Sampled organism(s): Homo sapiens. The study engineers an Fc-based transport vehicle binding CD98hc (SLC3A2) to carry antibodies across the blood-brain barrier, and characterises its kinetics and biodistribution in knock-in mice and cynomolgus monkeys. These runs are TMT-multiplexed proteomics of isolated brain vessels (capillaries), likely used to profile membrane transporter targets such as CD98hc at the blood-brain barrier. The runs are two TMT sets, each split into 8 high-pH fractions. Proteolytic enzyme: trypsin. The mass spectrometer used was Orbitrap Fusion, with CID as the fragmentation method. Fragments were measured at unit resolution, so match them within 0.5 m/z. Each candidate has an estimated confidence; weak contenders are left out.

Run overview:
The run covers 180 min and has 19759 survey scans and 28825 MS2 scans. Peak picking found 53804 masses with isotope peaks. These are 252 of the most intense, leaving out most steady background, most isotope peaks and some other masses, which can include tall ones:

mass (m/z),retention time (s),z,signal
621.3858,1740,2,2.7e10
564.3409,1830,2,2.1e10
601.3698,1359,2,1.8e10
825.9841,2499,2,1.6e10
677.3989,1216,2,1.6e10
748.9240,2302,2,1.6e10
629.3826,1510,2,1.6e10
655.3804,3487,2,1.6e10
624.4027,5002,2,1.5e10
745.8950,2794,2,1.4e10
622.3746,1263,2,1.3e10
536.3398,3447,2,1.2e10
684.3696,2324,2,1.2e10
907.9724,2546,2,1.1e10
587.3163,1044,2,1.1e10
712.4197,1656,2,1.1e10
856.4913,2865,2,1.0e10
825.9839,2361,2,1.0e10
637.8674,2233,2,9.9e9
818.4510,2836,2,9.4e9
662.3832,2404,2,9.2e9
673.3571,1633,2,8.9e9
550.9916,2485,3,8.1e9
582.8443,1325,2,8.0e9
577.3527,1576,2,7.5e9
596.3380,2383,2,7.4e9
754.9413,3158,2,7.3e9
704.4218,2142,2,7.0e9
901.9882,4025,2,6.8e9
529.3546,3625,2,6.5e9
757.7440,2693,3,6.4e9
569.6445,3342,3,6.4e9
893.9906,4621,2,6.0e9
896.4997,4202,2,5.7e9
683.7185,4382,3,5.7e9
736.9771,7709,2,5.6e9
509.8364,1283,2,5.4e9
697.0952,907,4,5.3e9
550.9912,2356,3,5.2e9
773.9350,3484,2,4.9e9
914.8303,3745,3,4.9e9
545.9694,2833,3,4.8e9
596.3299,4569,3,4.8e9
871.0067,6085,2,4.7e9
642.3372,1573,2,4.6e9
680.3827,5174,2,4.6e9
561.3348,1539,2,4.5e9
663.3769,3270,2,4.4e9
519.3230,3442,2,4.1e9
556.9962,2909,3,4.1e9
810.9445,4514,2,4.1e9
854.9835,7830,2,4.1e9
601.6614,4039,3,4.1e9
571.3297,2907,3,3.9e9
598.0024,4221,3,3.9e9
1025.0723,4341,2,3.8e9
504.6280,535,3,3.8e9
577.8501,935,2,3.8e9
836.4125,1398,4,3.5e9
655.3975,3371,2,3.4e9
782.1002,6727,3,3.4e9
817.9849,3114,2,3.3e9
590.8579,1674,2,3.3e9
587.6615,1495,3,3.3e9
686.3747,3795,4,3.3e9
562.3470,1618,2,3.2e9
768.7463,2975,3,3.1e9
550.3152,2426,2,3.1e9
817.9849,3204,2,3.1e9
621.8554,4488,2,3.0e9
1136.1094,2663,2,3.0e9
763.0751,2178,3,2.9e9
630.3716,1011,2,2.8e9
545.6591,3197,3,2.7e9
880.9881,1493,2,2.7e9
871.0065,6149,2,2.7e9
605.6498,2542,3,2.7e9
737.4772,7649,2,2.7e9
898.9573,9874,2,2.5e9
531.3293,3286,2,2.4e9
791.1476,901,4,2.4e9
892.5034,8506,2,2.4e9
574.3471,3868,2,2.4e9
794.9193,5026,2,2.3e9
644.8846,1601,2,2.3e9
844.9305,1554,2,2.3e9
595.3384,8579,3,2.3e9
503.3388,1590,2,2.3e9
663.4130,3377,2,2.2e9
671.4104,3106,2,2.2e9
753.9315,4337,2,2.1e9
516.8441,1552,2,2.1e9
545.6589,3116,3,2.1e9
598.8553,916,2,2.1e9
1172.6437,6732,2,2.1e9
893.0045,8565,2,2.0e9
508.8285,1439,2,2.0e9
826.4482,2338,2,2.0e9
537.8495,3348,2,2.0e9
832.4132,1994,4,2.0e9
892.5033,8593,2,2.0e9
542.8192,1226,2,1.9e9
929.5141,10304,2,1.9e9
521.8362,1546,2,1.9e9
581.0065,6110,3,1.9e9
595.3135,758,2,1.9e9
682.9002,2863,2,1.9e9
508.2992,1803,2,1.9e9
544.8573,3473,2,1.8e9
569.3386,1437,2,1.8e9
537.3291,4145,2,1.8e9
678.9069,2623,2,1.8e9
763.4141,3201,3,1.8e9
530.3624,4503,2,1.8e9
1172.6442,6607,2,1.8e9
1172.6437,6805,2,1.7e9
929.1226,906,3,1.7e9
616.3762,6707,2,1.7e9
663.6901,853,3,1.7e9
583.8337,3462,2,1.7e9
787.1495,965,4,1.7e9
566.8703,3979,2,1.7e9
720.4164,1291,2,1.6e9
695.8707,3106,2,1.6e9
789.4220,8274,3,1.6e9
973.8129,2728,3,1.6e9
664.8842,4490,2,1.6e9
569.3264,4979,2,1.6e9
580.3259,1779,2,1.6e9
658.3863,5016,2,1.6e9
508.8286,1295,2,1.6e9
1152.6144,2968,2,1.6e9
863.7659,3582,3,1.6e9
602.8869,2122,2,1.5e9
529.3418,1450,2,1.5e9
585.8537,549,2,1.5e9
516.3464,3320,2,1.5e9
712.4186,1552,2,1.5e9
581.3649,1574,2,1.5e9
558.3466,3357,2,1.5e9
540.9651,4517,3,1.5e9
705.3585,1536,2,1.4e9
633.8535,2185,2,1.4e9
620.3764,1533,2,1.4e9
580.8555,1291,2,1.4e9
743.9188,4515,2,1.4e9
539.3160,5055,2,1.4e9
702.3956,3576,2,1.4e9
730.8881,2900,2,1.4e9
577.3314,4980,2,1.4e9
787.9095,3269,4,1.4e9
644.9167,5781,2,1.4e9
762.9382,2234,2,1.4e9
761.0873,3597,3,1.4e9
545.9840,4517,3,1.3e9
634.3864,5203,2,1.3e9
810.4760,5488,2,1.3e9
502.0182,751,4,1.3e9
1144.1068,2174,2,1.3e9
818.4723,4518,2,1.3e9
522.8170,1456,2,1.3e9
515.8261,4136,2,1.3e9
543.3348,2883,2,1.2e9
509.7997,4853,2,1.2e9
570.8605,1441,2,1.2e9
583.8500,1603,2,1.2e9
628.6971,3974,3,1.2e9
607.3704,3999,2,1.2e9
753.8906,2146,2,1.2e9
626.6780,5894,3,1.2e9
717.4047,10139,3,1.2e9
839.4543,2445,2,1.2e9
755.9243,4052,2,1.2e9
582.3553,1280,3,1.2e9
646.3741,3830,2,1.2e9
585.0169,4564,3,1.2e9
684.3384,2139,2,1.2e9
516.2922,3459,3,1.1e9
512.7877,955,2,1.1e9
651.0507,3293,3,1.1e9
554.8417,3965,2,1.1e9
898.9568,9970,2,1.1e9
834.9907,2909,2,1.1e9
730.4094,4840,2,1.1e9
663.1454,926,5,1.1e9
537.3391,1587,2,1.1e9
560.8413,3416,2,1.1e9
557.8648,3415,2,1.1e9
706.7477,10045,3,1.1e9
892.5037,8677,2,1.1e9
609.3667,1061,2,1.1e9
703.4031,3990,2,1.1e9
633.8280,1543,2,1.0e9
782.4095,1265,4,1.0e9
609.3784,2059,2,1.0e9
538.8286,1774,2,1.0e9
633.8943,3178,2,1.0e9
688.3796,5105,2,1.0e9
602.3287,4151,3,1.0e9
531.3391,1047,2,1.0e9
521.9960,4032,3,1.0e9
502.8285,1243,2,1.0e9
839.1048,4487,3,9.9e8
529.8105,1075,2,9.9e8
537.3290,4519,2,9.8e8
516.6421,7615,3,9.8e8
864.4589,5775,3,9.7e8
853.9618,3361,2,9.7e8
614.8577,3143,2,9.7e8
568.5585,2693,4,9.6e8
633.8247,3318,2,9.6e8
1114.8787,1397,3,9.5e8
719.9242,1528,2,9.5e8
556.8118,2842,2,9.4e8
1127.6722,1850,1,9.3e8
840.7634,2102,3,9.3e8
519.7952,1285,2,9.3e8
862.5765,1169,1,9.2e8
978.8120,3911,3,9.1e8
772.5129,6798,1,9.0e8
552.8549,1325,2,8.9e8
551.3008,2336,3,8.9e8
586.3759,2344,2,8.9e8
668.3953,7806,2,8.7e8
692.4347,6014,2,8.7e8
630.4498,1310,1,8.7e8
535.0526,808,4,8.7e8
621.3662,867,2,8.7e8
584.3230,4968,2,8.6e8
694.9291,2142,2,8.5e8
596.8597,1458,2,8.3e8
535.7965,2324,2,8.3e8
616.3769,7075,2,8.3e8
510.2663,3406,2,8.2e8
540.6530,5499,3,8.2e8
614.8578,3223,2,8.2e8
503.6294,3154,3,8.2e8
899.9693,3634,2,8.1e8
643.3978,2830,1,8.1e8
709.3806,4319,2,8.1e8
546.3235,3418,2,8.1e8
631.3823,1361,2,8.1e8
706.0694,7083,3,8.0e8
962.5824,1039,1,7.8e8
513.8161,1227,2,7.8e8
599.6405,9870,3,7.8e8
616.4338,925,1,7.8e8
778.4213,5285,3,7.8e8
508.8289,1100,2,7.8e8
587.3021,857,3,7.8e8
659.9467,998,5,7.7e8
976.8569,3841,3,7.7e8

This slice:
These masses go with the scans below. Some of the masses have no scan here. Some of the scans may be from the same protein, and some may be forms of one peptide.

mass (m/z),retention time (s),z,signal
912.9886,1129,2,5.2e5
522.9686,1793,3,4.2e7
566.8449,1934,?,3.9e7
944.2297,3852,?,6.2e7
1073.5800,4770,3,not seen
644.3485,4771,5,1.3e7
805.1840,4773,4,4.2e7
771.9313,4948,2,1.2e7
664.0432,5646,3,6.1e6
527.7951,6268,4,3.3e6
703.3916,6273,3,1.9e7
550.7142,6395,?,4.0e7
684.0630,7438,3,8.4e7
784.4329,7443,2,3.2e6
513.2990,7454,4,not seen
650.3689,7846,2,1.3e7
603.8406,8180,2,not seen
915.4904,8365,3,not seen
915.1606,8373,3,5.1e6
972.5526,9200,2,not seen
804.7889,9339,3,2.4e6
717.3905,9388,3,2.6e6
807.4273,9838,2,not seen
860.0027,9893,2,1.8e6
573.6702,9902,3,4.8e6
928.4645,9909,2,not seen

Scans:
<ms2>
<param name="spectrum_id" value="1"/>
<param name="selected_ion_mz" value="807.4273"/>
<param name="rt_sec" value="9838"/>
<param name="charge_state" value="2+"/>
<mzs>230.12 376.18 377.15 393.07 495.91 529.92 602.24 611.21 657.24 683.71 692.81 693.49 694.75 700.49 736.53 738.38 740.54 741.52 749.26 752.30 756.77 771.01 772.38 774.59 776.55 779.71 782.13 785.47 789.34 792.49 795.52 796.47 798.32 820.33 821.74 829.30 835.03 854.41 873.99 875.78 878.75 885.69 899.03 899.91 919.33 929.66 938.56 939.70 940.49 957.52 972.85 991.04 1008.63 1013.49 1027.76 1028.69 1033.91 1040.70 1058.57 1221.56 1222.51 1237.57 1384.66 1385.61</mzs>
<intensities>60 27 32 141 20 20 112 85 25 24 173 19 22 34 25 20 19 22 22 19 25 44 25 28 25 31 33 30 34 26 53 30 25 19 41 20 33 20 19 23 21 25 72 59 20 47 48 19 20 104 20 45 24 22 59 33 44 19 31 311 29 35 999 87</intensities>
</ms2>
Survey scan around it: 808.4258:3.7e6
Possible peptides:
1) (+229.16)-FPLIEQTYYPN | confident
Assigned peaks:
1384.66	b9
1221.56	b8
393.07	y3
957.52	b6
1385.61	b9 isotope
230.12	y2
1237.57	y10
700.49	b4
377.15	b1
1058.57	b7
785.47	y6
1222.51	b8 isotope
376.18	y3-NH3
657.24	y5
829.30	b5
940.49	b6-NH3

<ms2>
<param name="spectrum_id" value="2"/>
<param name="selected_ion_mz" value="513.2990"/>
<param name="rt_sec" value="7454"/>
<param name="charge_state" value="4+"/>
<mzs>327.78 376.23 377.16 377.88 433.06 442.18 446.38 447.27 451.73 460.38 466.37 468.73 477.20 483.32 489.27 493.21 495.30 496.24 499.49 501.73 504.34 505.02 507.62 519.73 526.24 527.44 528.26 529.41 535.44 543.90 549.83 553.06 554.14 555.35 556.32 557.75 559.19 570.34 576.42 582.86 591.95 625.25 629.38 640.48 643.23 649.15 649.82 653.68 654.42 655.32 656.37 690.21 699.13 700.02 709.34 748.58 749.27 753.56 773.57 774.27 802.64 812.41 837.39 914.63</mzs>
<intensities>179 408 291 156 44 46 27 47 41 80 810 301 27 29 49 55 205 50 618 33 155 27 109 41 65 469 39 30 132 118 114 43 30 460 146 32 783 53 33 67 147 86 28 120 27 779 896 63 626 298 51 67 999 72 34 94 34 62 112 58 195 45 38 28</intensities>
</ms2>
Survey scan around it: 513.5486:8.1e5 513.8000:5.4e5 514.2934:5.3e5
Possible peptides:
1) (+229.16)-VLLVVDEPHADWAK(+229.16) | confident
Assigned peaks:
699.13	y10++
649.82	y9++
466.37	y10+++
654.42	b4
499.49	b7++ or y11+++
527.44	y7++ or a3
555.35	b3
376.23	y1
655.32	b4 isotope
802.64	b12++
591.95	y8++
556.32	b3 isotope
640.48	y9-H2O++
748.58	y11++ or y4
753.56	b5
447.27	y2
442.18	b2
709.34	b11++

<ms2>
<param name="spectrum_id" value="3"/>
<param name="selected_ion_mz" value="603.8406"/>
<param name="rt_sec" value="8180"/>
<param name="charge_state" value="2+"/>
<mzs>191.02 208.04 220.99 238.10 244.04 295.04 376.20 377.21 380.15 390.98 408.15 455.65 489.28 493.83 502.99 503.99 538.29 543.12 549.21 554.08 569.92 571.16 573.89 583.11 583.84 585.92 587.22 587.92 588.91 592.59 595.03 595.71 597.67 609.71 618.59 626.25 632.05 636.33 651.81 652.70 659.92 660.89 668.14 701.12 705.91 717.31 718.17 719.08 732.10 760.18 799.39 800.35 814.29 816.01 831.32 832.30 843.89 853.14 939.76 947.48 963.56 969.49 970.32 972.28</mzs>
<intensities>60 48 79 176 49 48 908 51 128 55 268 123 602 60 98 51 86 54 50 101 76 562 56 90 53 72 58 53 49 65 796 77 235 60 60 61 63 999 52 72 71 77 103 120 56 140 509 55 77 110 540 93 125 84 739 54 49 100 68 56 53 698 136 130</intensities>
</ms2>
Possible peptides: no reliable match

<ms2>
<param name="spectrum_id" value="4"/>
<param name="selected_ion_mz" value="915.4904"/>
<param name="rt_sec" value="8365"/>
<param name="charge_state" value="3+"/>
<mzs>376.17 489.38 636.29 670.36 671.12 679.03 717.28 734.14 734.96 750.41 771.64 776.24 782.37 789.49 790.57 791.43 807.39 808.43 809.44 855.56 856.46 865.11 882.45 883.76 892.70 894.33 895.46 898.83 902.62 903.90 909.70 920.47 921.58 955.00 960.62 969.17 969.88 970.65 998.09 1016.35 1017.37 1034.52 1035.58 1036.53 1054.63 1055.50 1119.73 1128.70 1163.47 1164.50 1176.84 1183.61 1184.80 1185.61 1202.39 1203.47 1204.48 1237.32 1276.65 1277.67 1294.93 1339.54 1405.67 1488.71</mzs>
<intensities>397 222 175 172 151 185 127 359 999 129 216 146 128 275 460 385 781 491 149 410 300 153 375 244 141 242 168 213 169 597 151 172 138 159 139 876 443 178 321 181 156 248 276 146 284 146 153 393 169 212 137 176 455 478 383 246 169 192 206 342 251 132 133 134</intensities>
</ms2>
Possible peptides:
1) (+229.16)-INESTQNWHQ(+0.98)LENIGNFIK(+229.16) | leaning
2) (+229.16)-INESTQNWHQLENIGNFIK(+229.16) at M+1 | doubtful
3) (+229.16)-INESTQNWHQLEN(+0.98)IGNFIK(+229.16) | doubtful
Assigned peaks (top candidate):
734.96	b10++
969.17	b14++
807.39	y5
903.90	b13-H2O++
808.43	y5 isotope
1184.80	b18++
376.17	y1
1128.70	b17++
1202.39	b8
998.09	b15++
789.49	y5-H2O
1034.52	y7
1203.47	b8 isotope
489.38	y2
1276.65	y9
1016.35	b7
636.29	y3
670.36	b9++
920.47	y6
902.62	b6 or y6-H2O
1163.47	y8
865.11	y12++
909.70	p-H2O+++
960.62	b14-H2O++
1405.67	y10
1339.54	b9
750.41	y4
782.37	b11-H2O++

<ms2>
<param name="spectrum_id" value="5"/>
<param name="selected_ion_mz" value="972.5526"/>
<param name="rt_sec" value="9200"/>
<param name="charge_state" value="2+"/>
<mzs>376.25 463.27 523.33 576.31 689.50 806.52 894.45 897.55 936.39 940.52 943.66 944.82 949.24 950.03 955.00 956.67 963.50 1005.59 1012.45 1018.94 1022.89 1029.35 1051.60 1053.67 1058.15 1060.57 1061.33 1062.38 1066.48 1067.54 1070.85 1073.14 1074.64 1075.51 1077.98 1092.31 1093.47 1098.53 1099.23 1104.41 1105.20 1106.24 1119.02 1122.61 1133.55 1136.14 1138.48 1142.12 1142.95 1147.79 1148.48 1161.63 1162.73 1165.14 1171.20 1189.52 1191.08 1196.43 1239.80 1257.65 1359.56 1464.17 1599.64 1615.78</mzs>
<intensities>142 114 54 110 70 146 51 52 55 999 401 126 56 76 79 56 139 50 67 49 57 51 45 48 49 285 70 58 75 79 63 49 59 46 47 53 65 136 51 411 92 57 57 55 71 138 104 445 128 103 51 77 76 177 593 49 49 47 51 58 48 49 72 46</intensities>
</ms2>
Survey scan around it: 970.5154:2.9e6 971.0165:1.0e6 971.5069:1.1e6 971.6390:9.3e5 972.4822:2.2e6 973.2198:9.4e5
Possible peptides:
1) (+229.16)-VIYAM(+15.99)AEDGLLFK(+229.16) | fairly confident
Assigned peaks:
806.52	y5
376.25	y1
963.50	p-H2O++
1138.48	b8
523.33	y2
894.45	b6
1005.59	b7-H2O
1615.78	y12

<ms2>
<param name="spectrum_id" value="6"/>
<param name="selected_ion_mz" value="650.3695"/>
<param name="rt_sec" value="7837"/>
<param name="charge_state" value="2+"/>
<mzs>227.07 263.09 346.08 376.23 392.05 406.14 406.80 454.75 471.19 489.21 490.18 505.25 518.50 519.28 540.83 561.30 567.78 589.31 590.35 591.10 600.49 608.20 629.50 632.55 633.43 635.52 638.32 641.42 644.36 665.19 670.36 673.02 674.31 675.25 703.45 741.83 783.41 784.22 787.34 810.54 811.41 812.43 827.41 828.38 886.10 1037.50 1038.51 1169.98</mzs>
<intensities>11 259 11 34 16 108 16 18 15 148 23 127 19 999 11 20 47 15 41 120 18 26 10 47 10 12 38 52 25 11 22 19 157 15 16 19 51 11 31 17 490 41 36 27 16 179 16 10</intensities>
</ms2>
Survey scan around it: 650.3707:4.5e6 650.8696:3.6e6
Possible peptides:
1) (+229.16)-AIFLHPEPF | fairly confident
2) (+229.16)-ALFLHPEPF | doubtful
Assigned peaks (top candidate):
519.28	b7++
811.41	b5
263.09	y2
1037.50	b7
674.31	b4
489.21	y4
406.14	b5++
641.42	p-H2O++
783.41	a5
567.78	b8++
812.43	b5 isotope
608.20	y5-H2O
490.18	y4 isotope
1038.51	b7 isotope
675.25	b4 isotope

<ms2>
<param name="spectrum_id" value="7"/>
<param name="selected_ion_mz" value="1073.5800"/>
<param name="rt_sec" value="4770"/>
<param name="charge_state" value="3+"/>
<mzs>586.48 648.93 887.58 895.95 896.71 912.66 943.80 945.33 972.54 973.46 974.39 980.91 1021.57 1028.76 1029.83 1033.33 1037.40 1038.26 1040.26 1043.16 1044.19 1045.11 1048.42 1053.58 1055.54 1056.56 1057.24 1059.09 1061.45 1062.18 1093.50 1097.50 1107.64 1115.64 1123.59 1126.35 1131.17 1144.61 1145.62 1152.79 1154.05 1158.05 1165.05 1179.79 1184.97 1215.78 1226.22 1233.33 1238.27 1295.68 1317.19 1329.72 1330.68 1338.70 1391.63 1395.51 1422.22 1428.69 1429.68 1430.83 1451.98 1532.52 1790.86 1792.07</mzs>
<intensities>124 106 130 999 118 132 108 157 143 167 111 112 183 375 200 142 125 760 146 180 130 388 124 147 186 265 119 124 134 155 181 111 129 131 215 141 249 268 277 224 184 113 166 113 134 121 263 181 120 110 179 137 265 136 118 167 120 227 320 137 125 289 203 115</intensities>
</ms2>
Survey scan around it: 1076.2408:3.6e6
Possible peptides:
1) (+229.16)-SLLSNVEGDNAVPMQ(+0.98)HNNRPTQPLK(+229.16) | tentative
2) (+229.16)-SLLSNVEGDNAVPMQHNN(+0.98)RPTQPLK(+229.16) | doubtful
3) (+229.16)-SLLSNVEGDNAVPMQHN(+0.98)NRPTQPLK(+229.16) | doubtful
Assigned peaks (top candidate):
895.95	y13++
1038.26	y16++
1144.61	b9
1428.69	b12
1790.86	y13
1154.05	b19++
1317.19	b22++
1395.51	y23++
972.54	b7
1329.72	b11
1338.70	y22++
912.66	y6
1451.98	y24++
586.48	y3
1238.27	y20++
1422.22	b24++
980.91	y15++

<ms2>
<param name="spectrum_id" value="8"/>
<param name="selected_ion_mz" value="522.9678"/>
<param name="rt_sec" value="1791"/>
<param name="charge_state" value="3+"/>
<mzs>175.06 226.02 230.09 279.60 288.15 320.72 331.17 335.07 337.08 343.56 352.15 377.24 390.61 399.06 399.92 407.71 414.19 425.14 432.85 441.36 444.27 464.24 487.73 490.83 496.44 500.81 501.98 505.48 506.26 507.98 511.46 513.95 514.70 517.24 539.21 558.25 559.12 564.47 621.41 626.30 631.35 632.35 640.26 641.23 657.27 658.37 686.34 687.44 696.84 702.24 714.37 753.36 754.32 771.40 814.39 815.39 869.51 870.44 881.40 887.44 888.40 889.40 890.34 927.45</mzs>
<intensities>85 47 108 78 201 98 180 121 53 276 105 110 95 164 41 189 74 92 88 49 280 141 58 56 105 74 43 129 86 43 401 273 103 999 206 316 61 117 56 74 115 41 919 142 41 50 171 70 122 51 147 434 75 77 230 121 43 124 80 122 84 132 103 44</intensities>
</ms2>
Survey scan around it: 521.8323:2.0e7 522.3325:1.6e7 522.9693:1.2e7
Possible peptides:
1) (+229.16)-TLNQQLTNHIR | confident
Assigned peaks:
517.24	p-H2O+++
640.26	y5 or b9++
753.36	y6
558.25	b3
444.27	b2
814.39	b5
539.21	y4
288.15	y2
407.71	b5++
331.17	b1
686.34	b4
464.24	b6++
505.48	y8++
696.84	b10++
815.39	b5 isotope
631.35	b9-H2O++
377.24	y6++
320.72	y5++
425.14	y3
175.06	y1
881.40	y7
754.32	y6 isotope
687.44	b4 isotope
559.12	b3 isotope
658.37	a4
441.36	y7++
927.45	b6

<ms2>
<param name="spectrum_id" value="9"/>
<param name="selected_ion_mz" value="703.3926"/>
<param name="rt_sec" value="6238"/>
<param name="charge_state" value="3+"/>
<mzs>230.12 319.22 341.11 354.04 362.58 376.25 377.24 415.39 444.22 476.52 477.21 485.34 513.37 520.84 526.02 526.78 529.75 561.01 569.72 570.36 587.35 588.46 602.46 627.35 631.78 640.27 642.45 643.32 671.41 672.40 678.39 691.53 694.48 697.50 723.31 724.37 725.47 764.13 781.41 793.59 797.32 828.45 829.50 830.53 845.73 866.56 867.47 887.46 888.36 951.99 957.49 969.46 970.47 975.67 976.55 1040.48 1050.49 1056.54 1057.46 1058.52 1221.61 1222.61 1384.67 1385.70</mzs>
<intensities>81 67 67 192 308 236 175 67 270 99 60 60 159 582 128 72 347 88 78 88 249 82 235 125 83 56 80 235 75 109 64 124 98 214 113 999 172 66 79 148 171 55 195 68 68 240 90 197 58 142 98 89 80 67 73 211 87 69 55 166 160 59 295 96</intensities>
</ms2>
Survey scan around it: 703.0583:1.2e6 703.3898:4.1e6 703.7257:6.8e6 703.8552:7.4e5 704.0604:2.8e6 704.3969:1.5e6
Against scan 1, this peptide measures about 494.32 Da heavier. Recurring here: scan 1's b5, b6, b7, b8 and b9. Moved by the same mass: that scan's y2 to 724.37 (y4 here), y3 to 887.46 (y5 here).
Possible peptides:
1) (+229.16)-FPLIEQTYYPNHK(+229.16) | confident
Assigned peaks:
724.37	y4
520.84	b7-H2O++
529.75	b7++
362.58	y4++
1384.67	b9
444.22	y5++
587.35	b3
866.56	y12++
376.25	y1
602.46	b8-H2O++
697.50	p-H2O+++
887.46	y5
829.50	b5
725.47	y4 isotope
1058.52	b7
1221.61	b8
513.37	y2
526.02	y6++
627.35	y3
672.40	a4
957.49	b6
1385.70	b9 isotope
1050.49	y6
631.78	y8-NH3++ or y8-H2O++
588.46	b3 isotope
830.53	b5 isotope
1222.61	b8 isotope
888.36	y5 isotope
640.27	y8++

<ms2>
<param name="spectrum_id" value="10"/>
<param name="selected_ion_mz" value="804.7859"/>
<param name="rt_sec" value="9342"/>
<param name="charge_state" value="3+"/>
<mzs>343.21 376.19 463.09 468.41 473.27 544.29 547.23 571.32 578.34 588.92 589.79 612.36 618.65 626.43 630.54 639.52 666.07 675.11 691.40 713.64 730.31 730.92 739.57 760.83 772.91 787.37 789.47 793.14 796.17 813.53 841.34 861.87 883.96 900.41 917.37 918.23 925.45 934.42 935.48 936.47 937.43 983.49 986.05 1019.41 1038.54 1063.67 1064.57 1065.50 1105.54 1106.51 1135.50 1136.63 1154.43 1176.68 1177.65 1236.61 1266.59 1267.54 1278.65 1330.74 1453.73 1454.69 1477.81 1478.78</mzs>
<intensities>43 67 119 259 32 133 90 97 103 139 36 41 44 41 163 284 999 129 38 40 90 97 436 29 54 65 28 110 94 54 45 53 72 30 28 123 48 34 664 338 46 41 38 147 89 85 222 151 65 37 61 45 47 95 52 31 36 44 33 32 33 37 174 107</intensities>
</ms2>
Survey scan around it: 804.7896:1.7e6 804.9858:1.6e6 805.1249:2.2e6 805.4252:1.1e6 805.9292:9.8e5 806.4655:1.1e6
Possible peptides:
1) (+229.16)-VVALTQTYATAEPFIDSK(+229.16) | confident
Assigned peaks:
666.07	b11-H2O++
935.48	y6
739.57	b12++
936.47	y6 isotope
639.52	b10++
468.41	y6++
1064.57	y7
1477.81	b12
630.54	b10-H2O++
1065.50	y7 isotope
1019.41	b17++
588.92	b9++
675.11	b11++
918.23	b15++
1478.78	b12 isotope
578.34	y3
1176.68	b9
730.31	b12-H2O++
376.19	y1
1105.54	b8
1135.50	y8
813.53	a6
1177.65	b9 isotope
925.45	b7-NH3
1136.63	y8 isotope
612.36	b4
691.40	y4
1454.69	y11-NH3 isotope
1106.51	b8 isotope
1453.73	y11-NH3
1330.74	b11-H2O
1236.61	y9

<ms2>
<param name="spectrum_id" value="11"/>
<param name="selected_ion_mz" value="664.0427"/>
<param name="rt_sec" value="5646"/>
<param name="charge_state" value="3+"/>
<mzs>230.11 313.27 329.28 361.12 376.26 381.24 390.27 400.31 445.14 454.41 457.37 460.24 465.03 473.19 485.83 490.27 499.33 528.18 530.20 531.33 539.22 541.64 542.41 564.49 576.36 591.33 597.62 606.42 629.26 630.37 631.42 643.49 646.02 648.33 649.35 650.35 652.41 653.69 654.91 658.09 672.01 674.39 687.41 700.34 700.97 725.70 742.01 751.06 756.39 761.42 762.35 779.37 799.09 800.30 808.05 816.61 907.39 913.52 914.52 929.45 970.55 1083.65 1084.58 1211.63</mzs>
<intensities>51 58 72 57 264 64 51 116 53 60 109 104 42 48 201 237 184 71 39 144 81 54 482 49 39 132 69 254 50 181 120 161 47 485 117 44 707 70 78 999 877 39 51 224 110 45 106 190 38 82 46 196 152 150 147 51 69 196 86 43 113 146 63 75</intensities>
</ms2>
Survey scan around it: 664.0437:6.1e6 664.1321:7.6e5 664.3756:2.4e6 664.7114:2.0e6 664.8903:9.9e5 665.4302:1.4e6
Possible peptides:
1) (+229.16)-EGR(+0.98)NIIGLQMGTNK(+229.16) | leaning
2) (+229.16)-EGRN(+0.98)IIGLQMGTNK(+229.16) | doubtful
Assigned peaks (top candidate):
658.09	p-H2O+++
672.01	b10++
652.41	y10++
648.33	y4
542.41	b8++
376.26	y1
606.42	b9++
490.27	y2
700.34	b11++ or y11-H2O++
485.83	b7++
779.37	y5
913.52	b6
751.06	b12++
630.37	y4-H2O
643.49	y10-H2O++
799.09	b13-H2O++
808.05	b13++
1083.65	b8
591.33	y3
649.35	y4 isotope
970.55	b7
457.37	b6++
742.01	b12-H2O++
914.52	b6 isotope
761.42	y5-H2O
539.22	y8++
1211.63	b9
907.39	y6
1084.58	b8 isotope
454.41	y6++
687.41	b4
816.61	y13++
390.27	y5++
473.19	y2-NH3

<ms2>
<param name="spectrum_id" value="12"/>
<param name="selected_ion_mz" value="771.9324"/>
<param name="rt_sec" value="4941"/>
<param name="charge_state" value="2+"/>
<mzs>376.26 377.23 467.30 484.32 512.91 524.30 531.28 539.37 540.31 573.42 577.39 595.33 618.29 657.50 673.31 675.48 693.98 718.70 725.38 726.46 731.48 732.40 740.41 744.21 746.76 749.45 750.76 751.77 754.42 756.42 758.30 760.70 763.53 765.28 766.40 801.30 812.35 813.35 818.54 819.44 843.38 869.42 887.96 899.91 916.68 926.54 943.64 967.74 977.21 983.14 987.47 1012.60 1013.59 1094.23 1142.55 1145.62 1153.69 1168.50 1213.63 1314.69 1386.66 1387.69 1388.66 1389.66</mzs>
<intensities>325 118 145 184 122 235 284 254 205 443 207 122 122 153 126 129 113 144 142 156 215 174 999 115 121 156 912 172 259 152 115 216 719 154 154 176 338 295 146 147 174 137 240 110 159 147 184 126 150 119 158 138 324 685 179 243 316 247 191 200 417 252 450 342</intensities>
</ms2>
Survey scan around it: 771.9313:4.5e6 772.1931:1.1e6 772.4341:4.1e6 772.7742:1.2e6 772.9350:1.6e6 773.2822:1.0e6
Possible peptides:
1) (+229.16)-TAESLSWYK(+229.16) | leaning
Assigned peaks:
812.35	y4
376.26	y1
531.28	b3
539.37	y2
731.48	b5
818.54	b6
725.38	y3
1012.60	y6
618.29	b4
377.23	y1 isotope

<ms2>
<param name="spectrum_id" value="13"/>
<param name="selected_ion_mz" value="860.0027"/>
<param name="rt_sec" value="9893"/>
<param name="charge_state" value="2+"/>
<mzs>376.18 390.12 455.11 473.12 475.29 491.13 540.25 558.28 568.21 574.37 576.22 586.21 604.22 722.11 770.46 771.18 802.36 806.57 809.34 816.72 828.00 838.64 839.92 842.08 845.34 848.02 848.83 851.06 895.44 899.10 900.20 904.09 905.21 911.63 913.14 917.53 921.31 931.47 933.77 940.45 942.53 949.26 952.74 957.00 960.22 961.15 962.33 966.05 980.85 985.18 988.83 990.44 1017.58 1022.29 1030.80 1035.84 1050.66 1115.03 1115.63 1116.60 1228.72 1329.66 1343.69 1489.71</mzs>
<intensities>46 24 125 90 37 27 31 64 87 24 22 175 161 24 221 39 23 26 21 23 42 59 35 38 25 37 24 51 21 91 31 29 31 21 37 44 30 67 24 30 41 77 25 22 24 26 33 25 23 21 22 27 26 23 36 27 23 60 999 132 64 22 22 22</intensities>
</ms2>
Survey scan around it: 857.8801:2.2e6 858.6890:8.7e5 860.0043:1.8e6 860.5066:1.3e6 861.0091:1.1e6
Possible peptides:
1) EM(+15.99)LTLPTFPVVVK(+229.16) | confident
Assigned peaks:
1115.63	y8
770.46	y5
586.21	b5-H2O
604.22	b5
1116.60	y8 isotope
473.12	b4-H2O
931.47	b8-H2O
1228.72	y9
558.28	y8++
851.06	p-H2O++
376.18	y1
917.53	y6
475.29	y2
491.13	b4
390.12	b3
574.37	y3
802.36	b7
576.22	a5
1343.69	b12

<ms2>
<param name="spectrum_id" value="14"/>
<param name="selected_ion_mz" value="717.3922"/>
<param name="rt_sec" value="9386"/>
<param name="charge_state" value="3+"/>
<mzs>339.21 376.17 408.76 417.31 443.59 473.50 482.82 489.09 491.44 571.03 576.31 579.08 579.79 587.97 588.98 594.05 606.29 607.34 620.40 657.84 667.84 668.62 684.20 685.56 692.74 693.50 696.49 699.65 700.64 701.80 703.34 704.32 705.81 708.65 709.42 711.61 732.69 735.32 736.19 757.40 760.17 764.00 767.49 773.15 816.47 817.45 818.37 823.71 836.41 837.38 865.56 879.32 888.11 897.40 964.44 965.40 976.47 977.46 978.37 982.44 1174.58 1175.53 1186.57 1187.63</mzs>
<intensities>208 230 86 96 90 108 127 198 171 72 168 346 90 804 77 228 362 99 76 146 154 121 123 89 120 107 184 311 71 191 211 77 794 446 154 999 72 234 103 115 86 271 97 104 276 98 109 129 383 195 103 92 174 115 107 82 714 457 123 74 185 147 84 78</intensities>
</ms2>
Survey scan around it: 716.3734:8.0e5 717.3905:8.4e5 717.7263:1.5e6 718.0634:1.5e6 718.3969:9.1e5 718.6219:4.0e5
Possible peptides:
1) (+229.16)-IVFNLC(+57.02)PLQTEDDK(+229.16) | confident
Assigned peaks:
711.61	p-H2O+++
587.97	y8++
976.47	b6
977.46	b6 isotope
708.65	b10++
836.41	y5
606.29	y3
699.65	b10-H2O++
816.47	b5
764.00	b11-H2O++
735.32	y4
376.17	y1
594.05	b8++
703.34	b4
837.38	y5 isotope
1174.58	y8
888.11	b13++
667.84	y9++
1175.53	y8 isotope
657.84	b9++
482.82	y6++
818.37	y5-H2O
964.44	y6
773.15	b11++
736.19	y4 isotope
607.34	y3 isotope
817.45	b5 isotope
1186.57	b8
965.40	y6 isotope
1187.63	b8 isotope
704.32	b4 isotope

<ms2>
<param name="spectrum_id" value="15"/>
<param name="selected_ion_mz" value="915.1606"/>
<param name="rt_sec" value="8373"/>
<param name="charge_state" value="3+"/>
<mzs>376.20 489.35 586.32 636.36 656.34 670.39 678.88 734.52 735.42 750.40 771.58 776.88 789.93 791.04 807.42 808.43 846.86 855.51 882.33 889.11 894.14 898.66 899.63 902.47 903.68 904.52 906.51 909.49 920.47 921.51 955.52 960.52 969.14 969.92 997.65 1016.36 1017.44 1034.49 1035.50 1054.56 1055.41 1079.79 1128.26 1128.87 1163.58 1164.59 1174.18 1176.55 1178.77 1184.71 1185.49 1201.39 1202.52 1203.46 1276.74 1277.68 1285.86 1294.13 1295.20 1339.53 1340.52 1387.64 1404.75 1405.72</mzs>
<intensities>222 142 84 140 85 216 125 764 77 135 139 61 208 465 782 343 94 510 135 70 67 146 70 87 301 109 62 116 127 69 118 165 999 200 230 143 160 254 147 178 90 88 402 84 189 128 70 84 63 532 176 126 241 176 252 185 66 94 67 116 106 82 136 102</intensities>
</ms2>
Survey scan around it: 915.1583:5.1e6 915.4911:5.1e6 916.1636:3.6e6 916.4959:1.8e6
Possible peptides:
1) (+229.16)-INESTQNWHQLENIGNFIK(+229.16) | confident
Assigned peaks:
969.14	b14++
807.42	y5
734.52	b10++
1184.71	b18++
855.51	b12++
791.04	b11++
1128.26	b17++
808.43	y5 isotope
1034.49	y7
1276.74	y9
1202.52	b8
997.65	b15++
376.20	y1
670.39	b9++
1163.58	y8
1277.68	y9 isotope
1054.56	b16++
1203.46	b8 isotope
1035.50	y7 isotope
1016.36	b7
489.35	y2
636.36	y3
771.58	y11++
1404.75	y10
750.40	y4
1164.59	y8 isotope
920.47	y6
1201.39	y18++
1339.53	b9
1340.52	b9 isotope
1405.72	y10 isotope
1079.79	y16++
902.47	b6 or y6-H2O
656.34	b4-NH3
586.32	b3

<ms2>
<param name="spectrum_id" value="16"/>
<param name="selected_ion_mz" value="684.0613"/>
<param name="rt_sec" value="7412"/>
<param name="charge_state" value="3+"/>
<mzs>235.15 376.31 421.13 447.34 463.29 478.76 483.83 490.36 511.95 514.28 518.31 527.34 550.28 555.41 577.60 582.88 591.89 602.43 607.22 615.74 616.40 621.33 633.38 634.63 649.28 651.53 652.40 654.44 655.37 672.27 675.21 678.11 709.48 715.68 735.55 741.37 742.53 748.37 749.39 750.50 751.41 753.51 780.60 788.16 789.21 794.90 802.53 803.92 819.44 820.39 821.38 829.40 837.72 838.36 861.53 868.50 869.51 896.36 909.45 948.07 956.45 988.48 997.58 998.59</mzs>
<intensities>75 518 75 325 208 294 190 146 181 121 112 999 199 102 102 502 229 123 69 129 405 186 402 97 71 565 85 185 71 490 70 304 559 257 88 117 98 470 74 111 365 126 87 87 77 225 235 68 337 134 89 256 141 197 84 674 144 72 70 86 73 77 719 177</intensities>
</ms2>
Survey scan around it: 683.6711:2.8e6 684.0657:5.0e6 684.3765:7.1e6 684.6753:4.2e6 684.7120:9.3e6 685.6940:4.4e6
Same neutral mass as scan 2, at another charge. Shared peaks include scan 2's b3, b4, b5, b11++, b12++, y1, y2 and y8++.
Possible peptides:
1) (+229.16)-VLLVVDEPHADWAK(+229.16) | confident
Assigned peaks:
527.34	y7++ or a3
997.58	b7
868.50	b6
709.48	b11++
376.31	y1
748.37	y4
616.40	b9++
633.38	y3
819.44	y5
447.34	y2
678.11	p-H2O+++
478.76	y6++
802.53	b12++
591.89	y8++
654.44	b4
998.59	b7 isotope
490.36	b7-H2O++
869.51	b6 isotope
820.39	y5 isotope
753.51	b5
518.31	y7-H2O++
555.41	b3
735.55	b5-H2O
861.53	y13++
749.39	y4 isotope
956.45	y6
655.37	b4 isotope
649.28	y9++

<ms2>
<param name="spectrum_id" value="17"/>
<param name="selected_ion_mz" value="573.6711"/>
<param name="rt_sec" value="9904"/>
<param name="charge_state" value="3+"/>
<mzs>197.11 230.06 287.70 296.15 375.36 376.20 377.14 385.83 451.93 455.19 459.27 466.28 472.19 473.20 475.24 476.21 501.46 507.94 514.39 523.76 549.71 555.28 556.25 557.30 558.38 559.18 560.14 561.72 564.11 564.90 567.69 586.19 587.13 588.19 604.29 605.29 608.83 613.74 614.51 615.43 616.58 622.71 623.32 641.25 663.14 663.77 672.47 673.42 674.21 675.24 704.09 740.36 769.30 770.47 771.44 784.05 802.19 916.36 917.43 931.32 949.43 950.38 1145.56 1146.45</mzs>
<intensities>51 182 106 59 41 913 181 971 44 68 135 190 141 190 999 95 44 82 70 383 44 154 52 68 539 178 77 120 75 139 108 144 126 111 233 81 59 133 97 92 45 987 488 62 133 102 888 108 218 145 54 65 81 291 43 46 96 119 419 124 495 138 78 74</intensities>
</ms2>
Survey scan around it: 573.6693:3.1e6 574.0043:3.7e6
The same neutral mass as scan 13, at another charge and at about the same time. The peaks in common include that scan's b5, b7, y1, y2, y5, y6 and y8++.
Possible peptides:
1) EM(+15.99)LTLPTFPVVVK(+229.16) | confident
Assigned peaks:
475.24	y2
622.71	b11++
385.83	y5++
376.20	y1
672.47	b12++
558.38	y8++
949.43	b8
917.43	y6
523.76	b9++
770.47	y5
604.29	b5
473.20	b4-H2O
466.28	b8-H2O++
377.14	y1 isotope
586.19	b5-H2O
950.38	b8 isotope
459.27	y6++
613.74	b11-H2O++
567.69	p-H2O+++
673.42	y4
287.70	y3++
802.19	b7
476.21	y2 isotope
605.29	b5 isotope
1145.56	b10
557.30	y3-NH3
771.44	y5 isotope

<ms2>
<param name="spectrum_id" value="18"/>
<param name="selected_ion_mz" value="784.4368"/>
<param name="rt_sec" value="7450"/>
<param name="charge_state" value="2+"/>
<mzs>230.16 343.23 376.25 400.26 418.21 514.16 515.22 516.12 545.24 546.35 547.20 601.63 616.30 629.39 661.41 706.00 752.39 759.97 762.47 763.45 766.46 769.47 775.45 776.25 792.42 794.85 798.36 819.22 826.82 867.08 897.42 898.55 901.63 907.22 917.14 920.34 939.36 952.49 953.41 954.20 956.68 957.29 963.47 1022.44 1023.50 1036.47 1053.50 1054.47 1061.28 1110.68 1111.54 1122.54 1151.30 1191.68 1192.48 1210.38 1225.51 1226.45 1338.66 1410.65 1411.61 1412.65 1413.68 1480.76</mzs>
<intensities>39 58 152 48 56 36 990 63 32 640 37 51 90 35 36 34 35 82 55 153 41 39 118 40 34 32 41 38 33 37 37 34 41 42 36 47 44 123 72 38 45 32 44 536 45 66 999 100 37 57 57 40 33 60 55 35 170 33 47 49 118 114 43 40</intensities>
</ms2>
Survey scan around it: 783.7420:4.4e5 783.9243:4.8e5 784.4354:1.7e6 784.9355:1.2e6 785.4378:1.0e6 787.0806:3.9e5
Possible peptides:
1) (+229.16)-IGN(+0.98)NFMDGLK(+229.16) | leaning
2) (+229.16)-IGNN(+0.98)FMDGLK(+229.16) | doubtful
Assigned peaks (top candidate):
1053.50	y7
515.22	b3
546.35	y3
1022.44	b7
1225.51	y9
376.25	y1
775.45	p-H2O++
1054.47	y7 isotope
1036.47	y7-NH3
516.12	b3 isotope
343.23	b1
400.26	b2
1023.50	b7 isotope
547.20	y3 isotope
661.41	y4
629.39	b4
792.42	y5
1226.45	y9 isotope

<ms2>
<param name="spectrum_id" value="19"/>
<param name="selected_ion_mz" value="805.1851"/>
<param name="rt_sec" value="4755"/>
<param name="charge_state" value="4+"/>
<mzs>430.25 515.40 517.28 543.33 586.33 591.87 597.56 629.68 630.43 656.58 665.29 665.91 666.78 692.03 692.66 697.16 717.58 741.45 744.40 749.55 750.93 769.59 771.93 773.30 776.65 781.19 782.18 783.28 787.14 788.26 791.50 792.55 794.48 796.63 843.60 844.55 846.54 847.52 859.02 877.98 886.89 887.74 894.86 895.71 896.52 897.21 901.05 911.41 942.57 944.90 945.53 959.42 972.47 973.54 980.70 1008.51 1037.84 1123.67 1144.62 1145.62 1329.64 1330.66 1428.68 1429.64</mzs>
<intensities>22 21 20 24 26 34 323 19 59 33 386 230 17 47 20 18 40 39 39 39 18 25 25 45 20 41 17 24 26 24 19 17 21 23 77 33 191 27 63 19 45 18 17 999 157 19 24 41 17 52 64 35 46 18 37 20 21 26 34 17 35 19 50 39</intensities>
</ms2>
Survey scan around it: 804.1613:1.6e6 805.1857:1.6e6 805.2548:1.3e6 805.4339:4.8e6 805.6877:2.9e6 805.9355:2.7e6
Possible peptides:
1) (+229.16)-SLLSNVEGDNAVPMQHNNRPTQPLK(+229.16) | confident
Assigned peaks:
895.71	y13++
665.29	b11++
597.56	y13+++
846.54	y12++
843.60	b6
630.43	b4
944.90	y14++
1428.68	b12
972.47	b7
1429.64	b12 isotope
744.40	b5
980.70	y15++
1329.64	b11
844.55	b6 isotope
1123.67	y18++
586.33	y3
543.33	b3
430.25	b2
1330.66	b11 isotope
973.54	b7 isotope

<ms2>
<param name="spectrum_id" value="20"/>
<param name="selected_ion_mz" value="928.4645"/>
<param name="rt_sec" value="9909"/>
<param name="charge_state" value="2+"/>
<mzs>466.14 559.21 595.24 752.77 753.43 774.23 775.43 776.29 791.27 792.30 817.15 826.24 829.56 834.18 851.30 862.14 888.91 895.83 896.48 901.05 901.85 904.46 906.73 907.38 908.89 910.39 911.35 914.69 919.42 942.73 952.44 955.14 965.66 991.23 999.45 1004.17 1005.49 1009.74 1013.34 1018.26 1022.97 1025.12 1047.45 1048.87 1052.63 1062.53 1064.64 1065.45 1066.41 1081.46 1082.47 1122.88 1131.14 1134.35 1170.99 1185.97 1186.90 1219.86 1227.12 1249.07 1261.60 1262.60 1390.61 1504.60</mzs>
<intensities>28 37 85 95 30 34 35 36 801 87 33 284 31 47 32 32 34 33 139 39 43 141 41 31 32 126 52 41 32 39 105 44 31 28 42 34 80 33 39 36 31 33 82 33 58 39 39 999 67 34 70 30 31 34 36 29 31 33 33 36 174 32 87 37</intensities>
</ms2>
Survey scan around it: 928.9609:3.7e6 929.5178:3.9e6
Possible peptides:
1) (+229.16)-SGMTTGSTLPVEGGFW | leaning
Assigned peaks:
1065.45	b9
791.27	y7
1261.60	b11
904.46	y8
952.44	b8
792.30	y7 isotope
1390.61	b12
595.24	y5
1047.45	b9-H2O
1005.49	y9
1066.41	b9 isotope
1504.60	b14
851.30	b7
1262.60	b11 isotope
919.42	p-H2O++
466.14	y4

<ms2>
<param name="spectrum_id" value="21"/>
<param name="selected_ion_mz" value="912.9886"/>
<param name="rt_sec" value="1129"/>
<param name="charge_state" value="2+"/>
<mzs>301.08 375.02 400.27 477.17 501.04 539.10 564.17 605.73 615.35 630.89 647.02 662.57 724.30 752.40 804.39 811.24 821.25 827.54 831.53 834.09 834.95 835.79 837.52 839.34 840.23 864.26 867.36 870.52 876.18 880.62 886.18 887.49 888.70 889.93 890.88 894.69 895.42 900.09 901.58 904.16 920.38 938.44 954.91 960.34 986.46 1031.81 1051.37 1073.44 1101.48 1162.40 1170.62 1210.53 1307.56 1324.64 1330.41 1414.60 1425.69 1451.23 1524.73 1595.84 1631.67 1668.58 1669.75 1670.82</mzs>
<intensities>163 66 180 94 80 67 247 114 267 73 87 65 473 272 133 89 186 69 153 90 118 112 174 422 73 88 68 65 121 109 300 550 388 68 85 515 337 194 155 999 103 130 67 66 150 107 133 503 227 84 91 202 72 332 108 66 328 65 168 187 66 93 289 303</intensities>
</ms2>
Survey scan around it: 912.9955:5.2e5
Possible peptides:
1) (+229.16)-AVTNHSVYC(+57.02)STK(+229.16) | confident
Assigned peaks:
904.16	p-H2O++
887.49	y5
1073.44	y7
724.30	y4
839.34	b6
1324.64	y9
1425.69	y10
752.40	b5
615.35	b4
564.17	y3
1101.48	b8
1210.53	y8
400.27	b2
1524.73	y11
301.08	b1
986.46	y6
938.44	b7
605.73	y8++
920.38	b7-H2O
477.17	y2
840.23	b6 isotope
1307.56	y9-NH3
870.52	y5-NH3

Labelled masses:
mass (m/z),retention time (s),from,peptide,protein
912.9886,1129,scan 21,(+229.16)-AVTNHSVYC(+57.02)STK(+229.16),DCXR
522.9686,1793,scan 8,(+229.16)-TLNQQLTNHIR,DNM2
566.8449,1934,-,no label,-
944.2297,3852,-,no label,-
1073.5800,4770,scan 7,(+229.16)-SLLSNVEGDNAVPMQ(+0.98)HNNRPTQPLK(+229.16) (uncertain),"CA1, if the peptide is right"
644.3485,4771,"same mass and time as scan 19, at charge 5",(+229.16)-SLLSNVEGDNAVPMQHNNRPTQPLK(+229.16),CA1
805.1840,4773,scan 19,(+229.16)-SLLSNVEGDNAVPMQHNNRPTQPLK(+229.16),CA1
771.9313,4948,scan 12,(+229.16)-TAESLSWYK(+229.16) (uncertain),"DNM2 (or a close relative), if the peptide is right"
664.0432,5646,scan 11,(+229.16)-EGR(+0.98)NIIGLQMGTNK(+229.16) (site uncertain),CNN1
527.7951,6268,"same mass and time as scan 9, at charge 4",(+229.16)-FPLIEQTYYPNHK(+229.16),SYN2
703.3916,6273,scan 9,(+229.16)-FPLIEQTYYPNHK(+229.16),SYN2
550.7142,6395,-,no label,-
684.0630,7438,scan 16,(+229.16)-VLLVVDEPHADWAK(+229.16),SYN2
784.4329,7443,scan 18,(+229.16)-IGN(+0.98)NFMDGLK(+229.16) (site uncertain),CNN1
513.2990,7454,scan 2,(+229.16)-VLLVVDEPHADWAK(+229.16),SYN2
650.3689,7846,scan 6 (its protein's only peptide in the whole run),(+229.16)-AIFLHPEPF,ACSL5 (or a close relative) (rests on one peptide)
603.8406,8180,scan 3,no label,-
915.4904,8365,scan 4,(+229.16)-INESTQNWHQ(+0.98)LENIGNFIK(+229.16) (modification uncertain),CNN1
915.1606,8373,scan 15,(+229.16)-INESTQNWHQLENIGNFIK(+229.16),CNN1
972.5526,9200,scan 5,(+229.16)-VIYAM(+15.99)AEDGLLFK(+229.16),SLC7A1 (or a close relative)
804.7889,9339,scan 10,(+229.16)-VVALTQTYATAEPFIDSK(+229.16),SYN2
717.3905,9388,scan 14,(+229.16)-IVFNLC(+57.02)PLQTEDDK(+229.16),GEMIN5
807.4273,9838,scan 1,(+229.16)-FPLIEQTYYPN,SYN2
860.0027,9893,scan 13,EM(+15.99)LTLPTFPVVVK(+229.16),SYN2
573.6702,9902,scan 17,EM(+15.99)LTLPTFPVVVK(+229.16),SYN2
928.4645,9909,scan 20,(+229.16)-SGMTTGSTLPVEGGFW (uncertain),"DCXR, if the peptide is right"

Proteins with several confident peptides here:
- Scans 1, 2, 9, 10, 13, 16 and 17: 5 peptides of Synapsin-2 (SYN2, Q92777). These scans cover residues 115-128, 244-269 and 294-311 of its 582 residues.
- Scans 4, 11, 15 and 18: 3 peptides of Calponin-1 (CNN1, P51911). These scans cover residues 46-55, 75-93 and 159-172 of its 297 residues.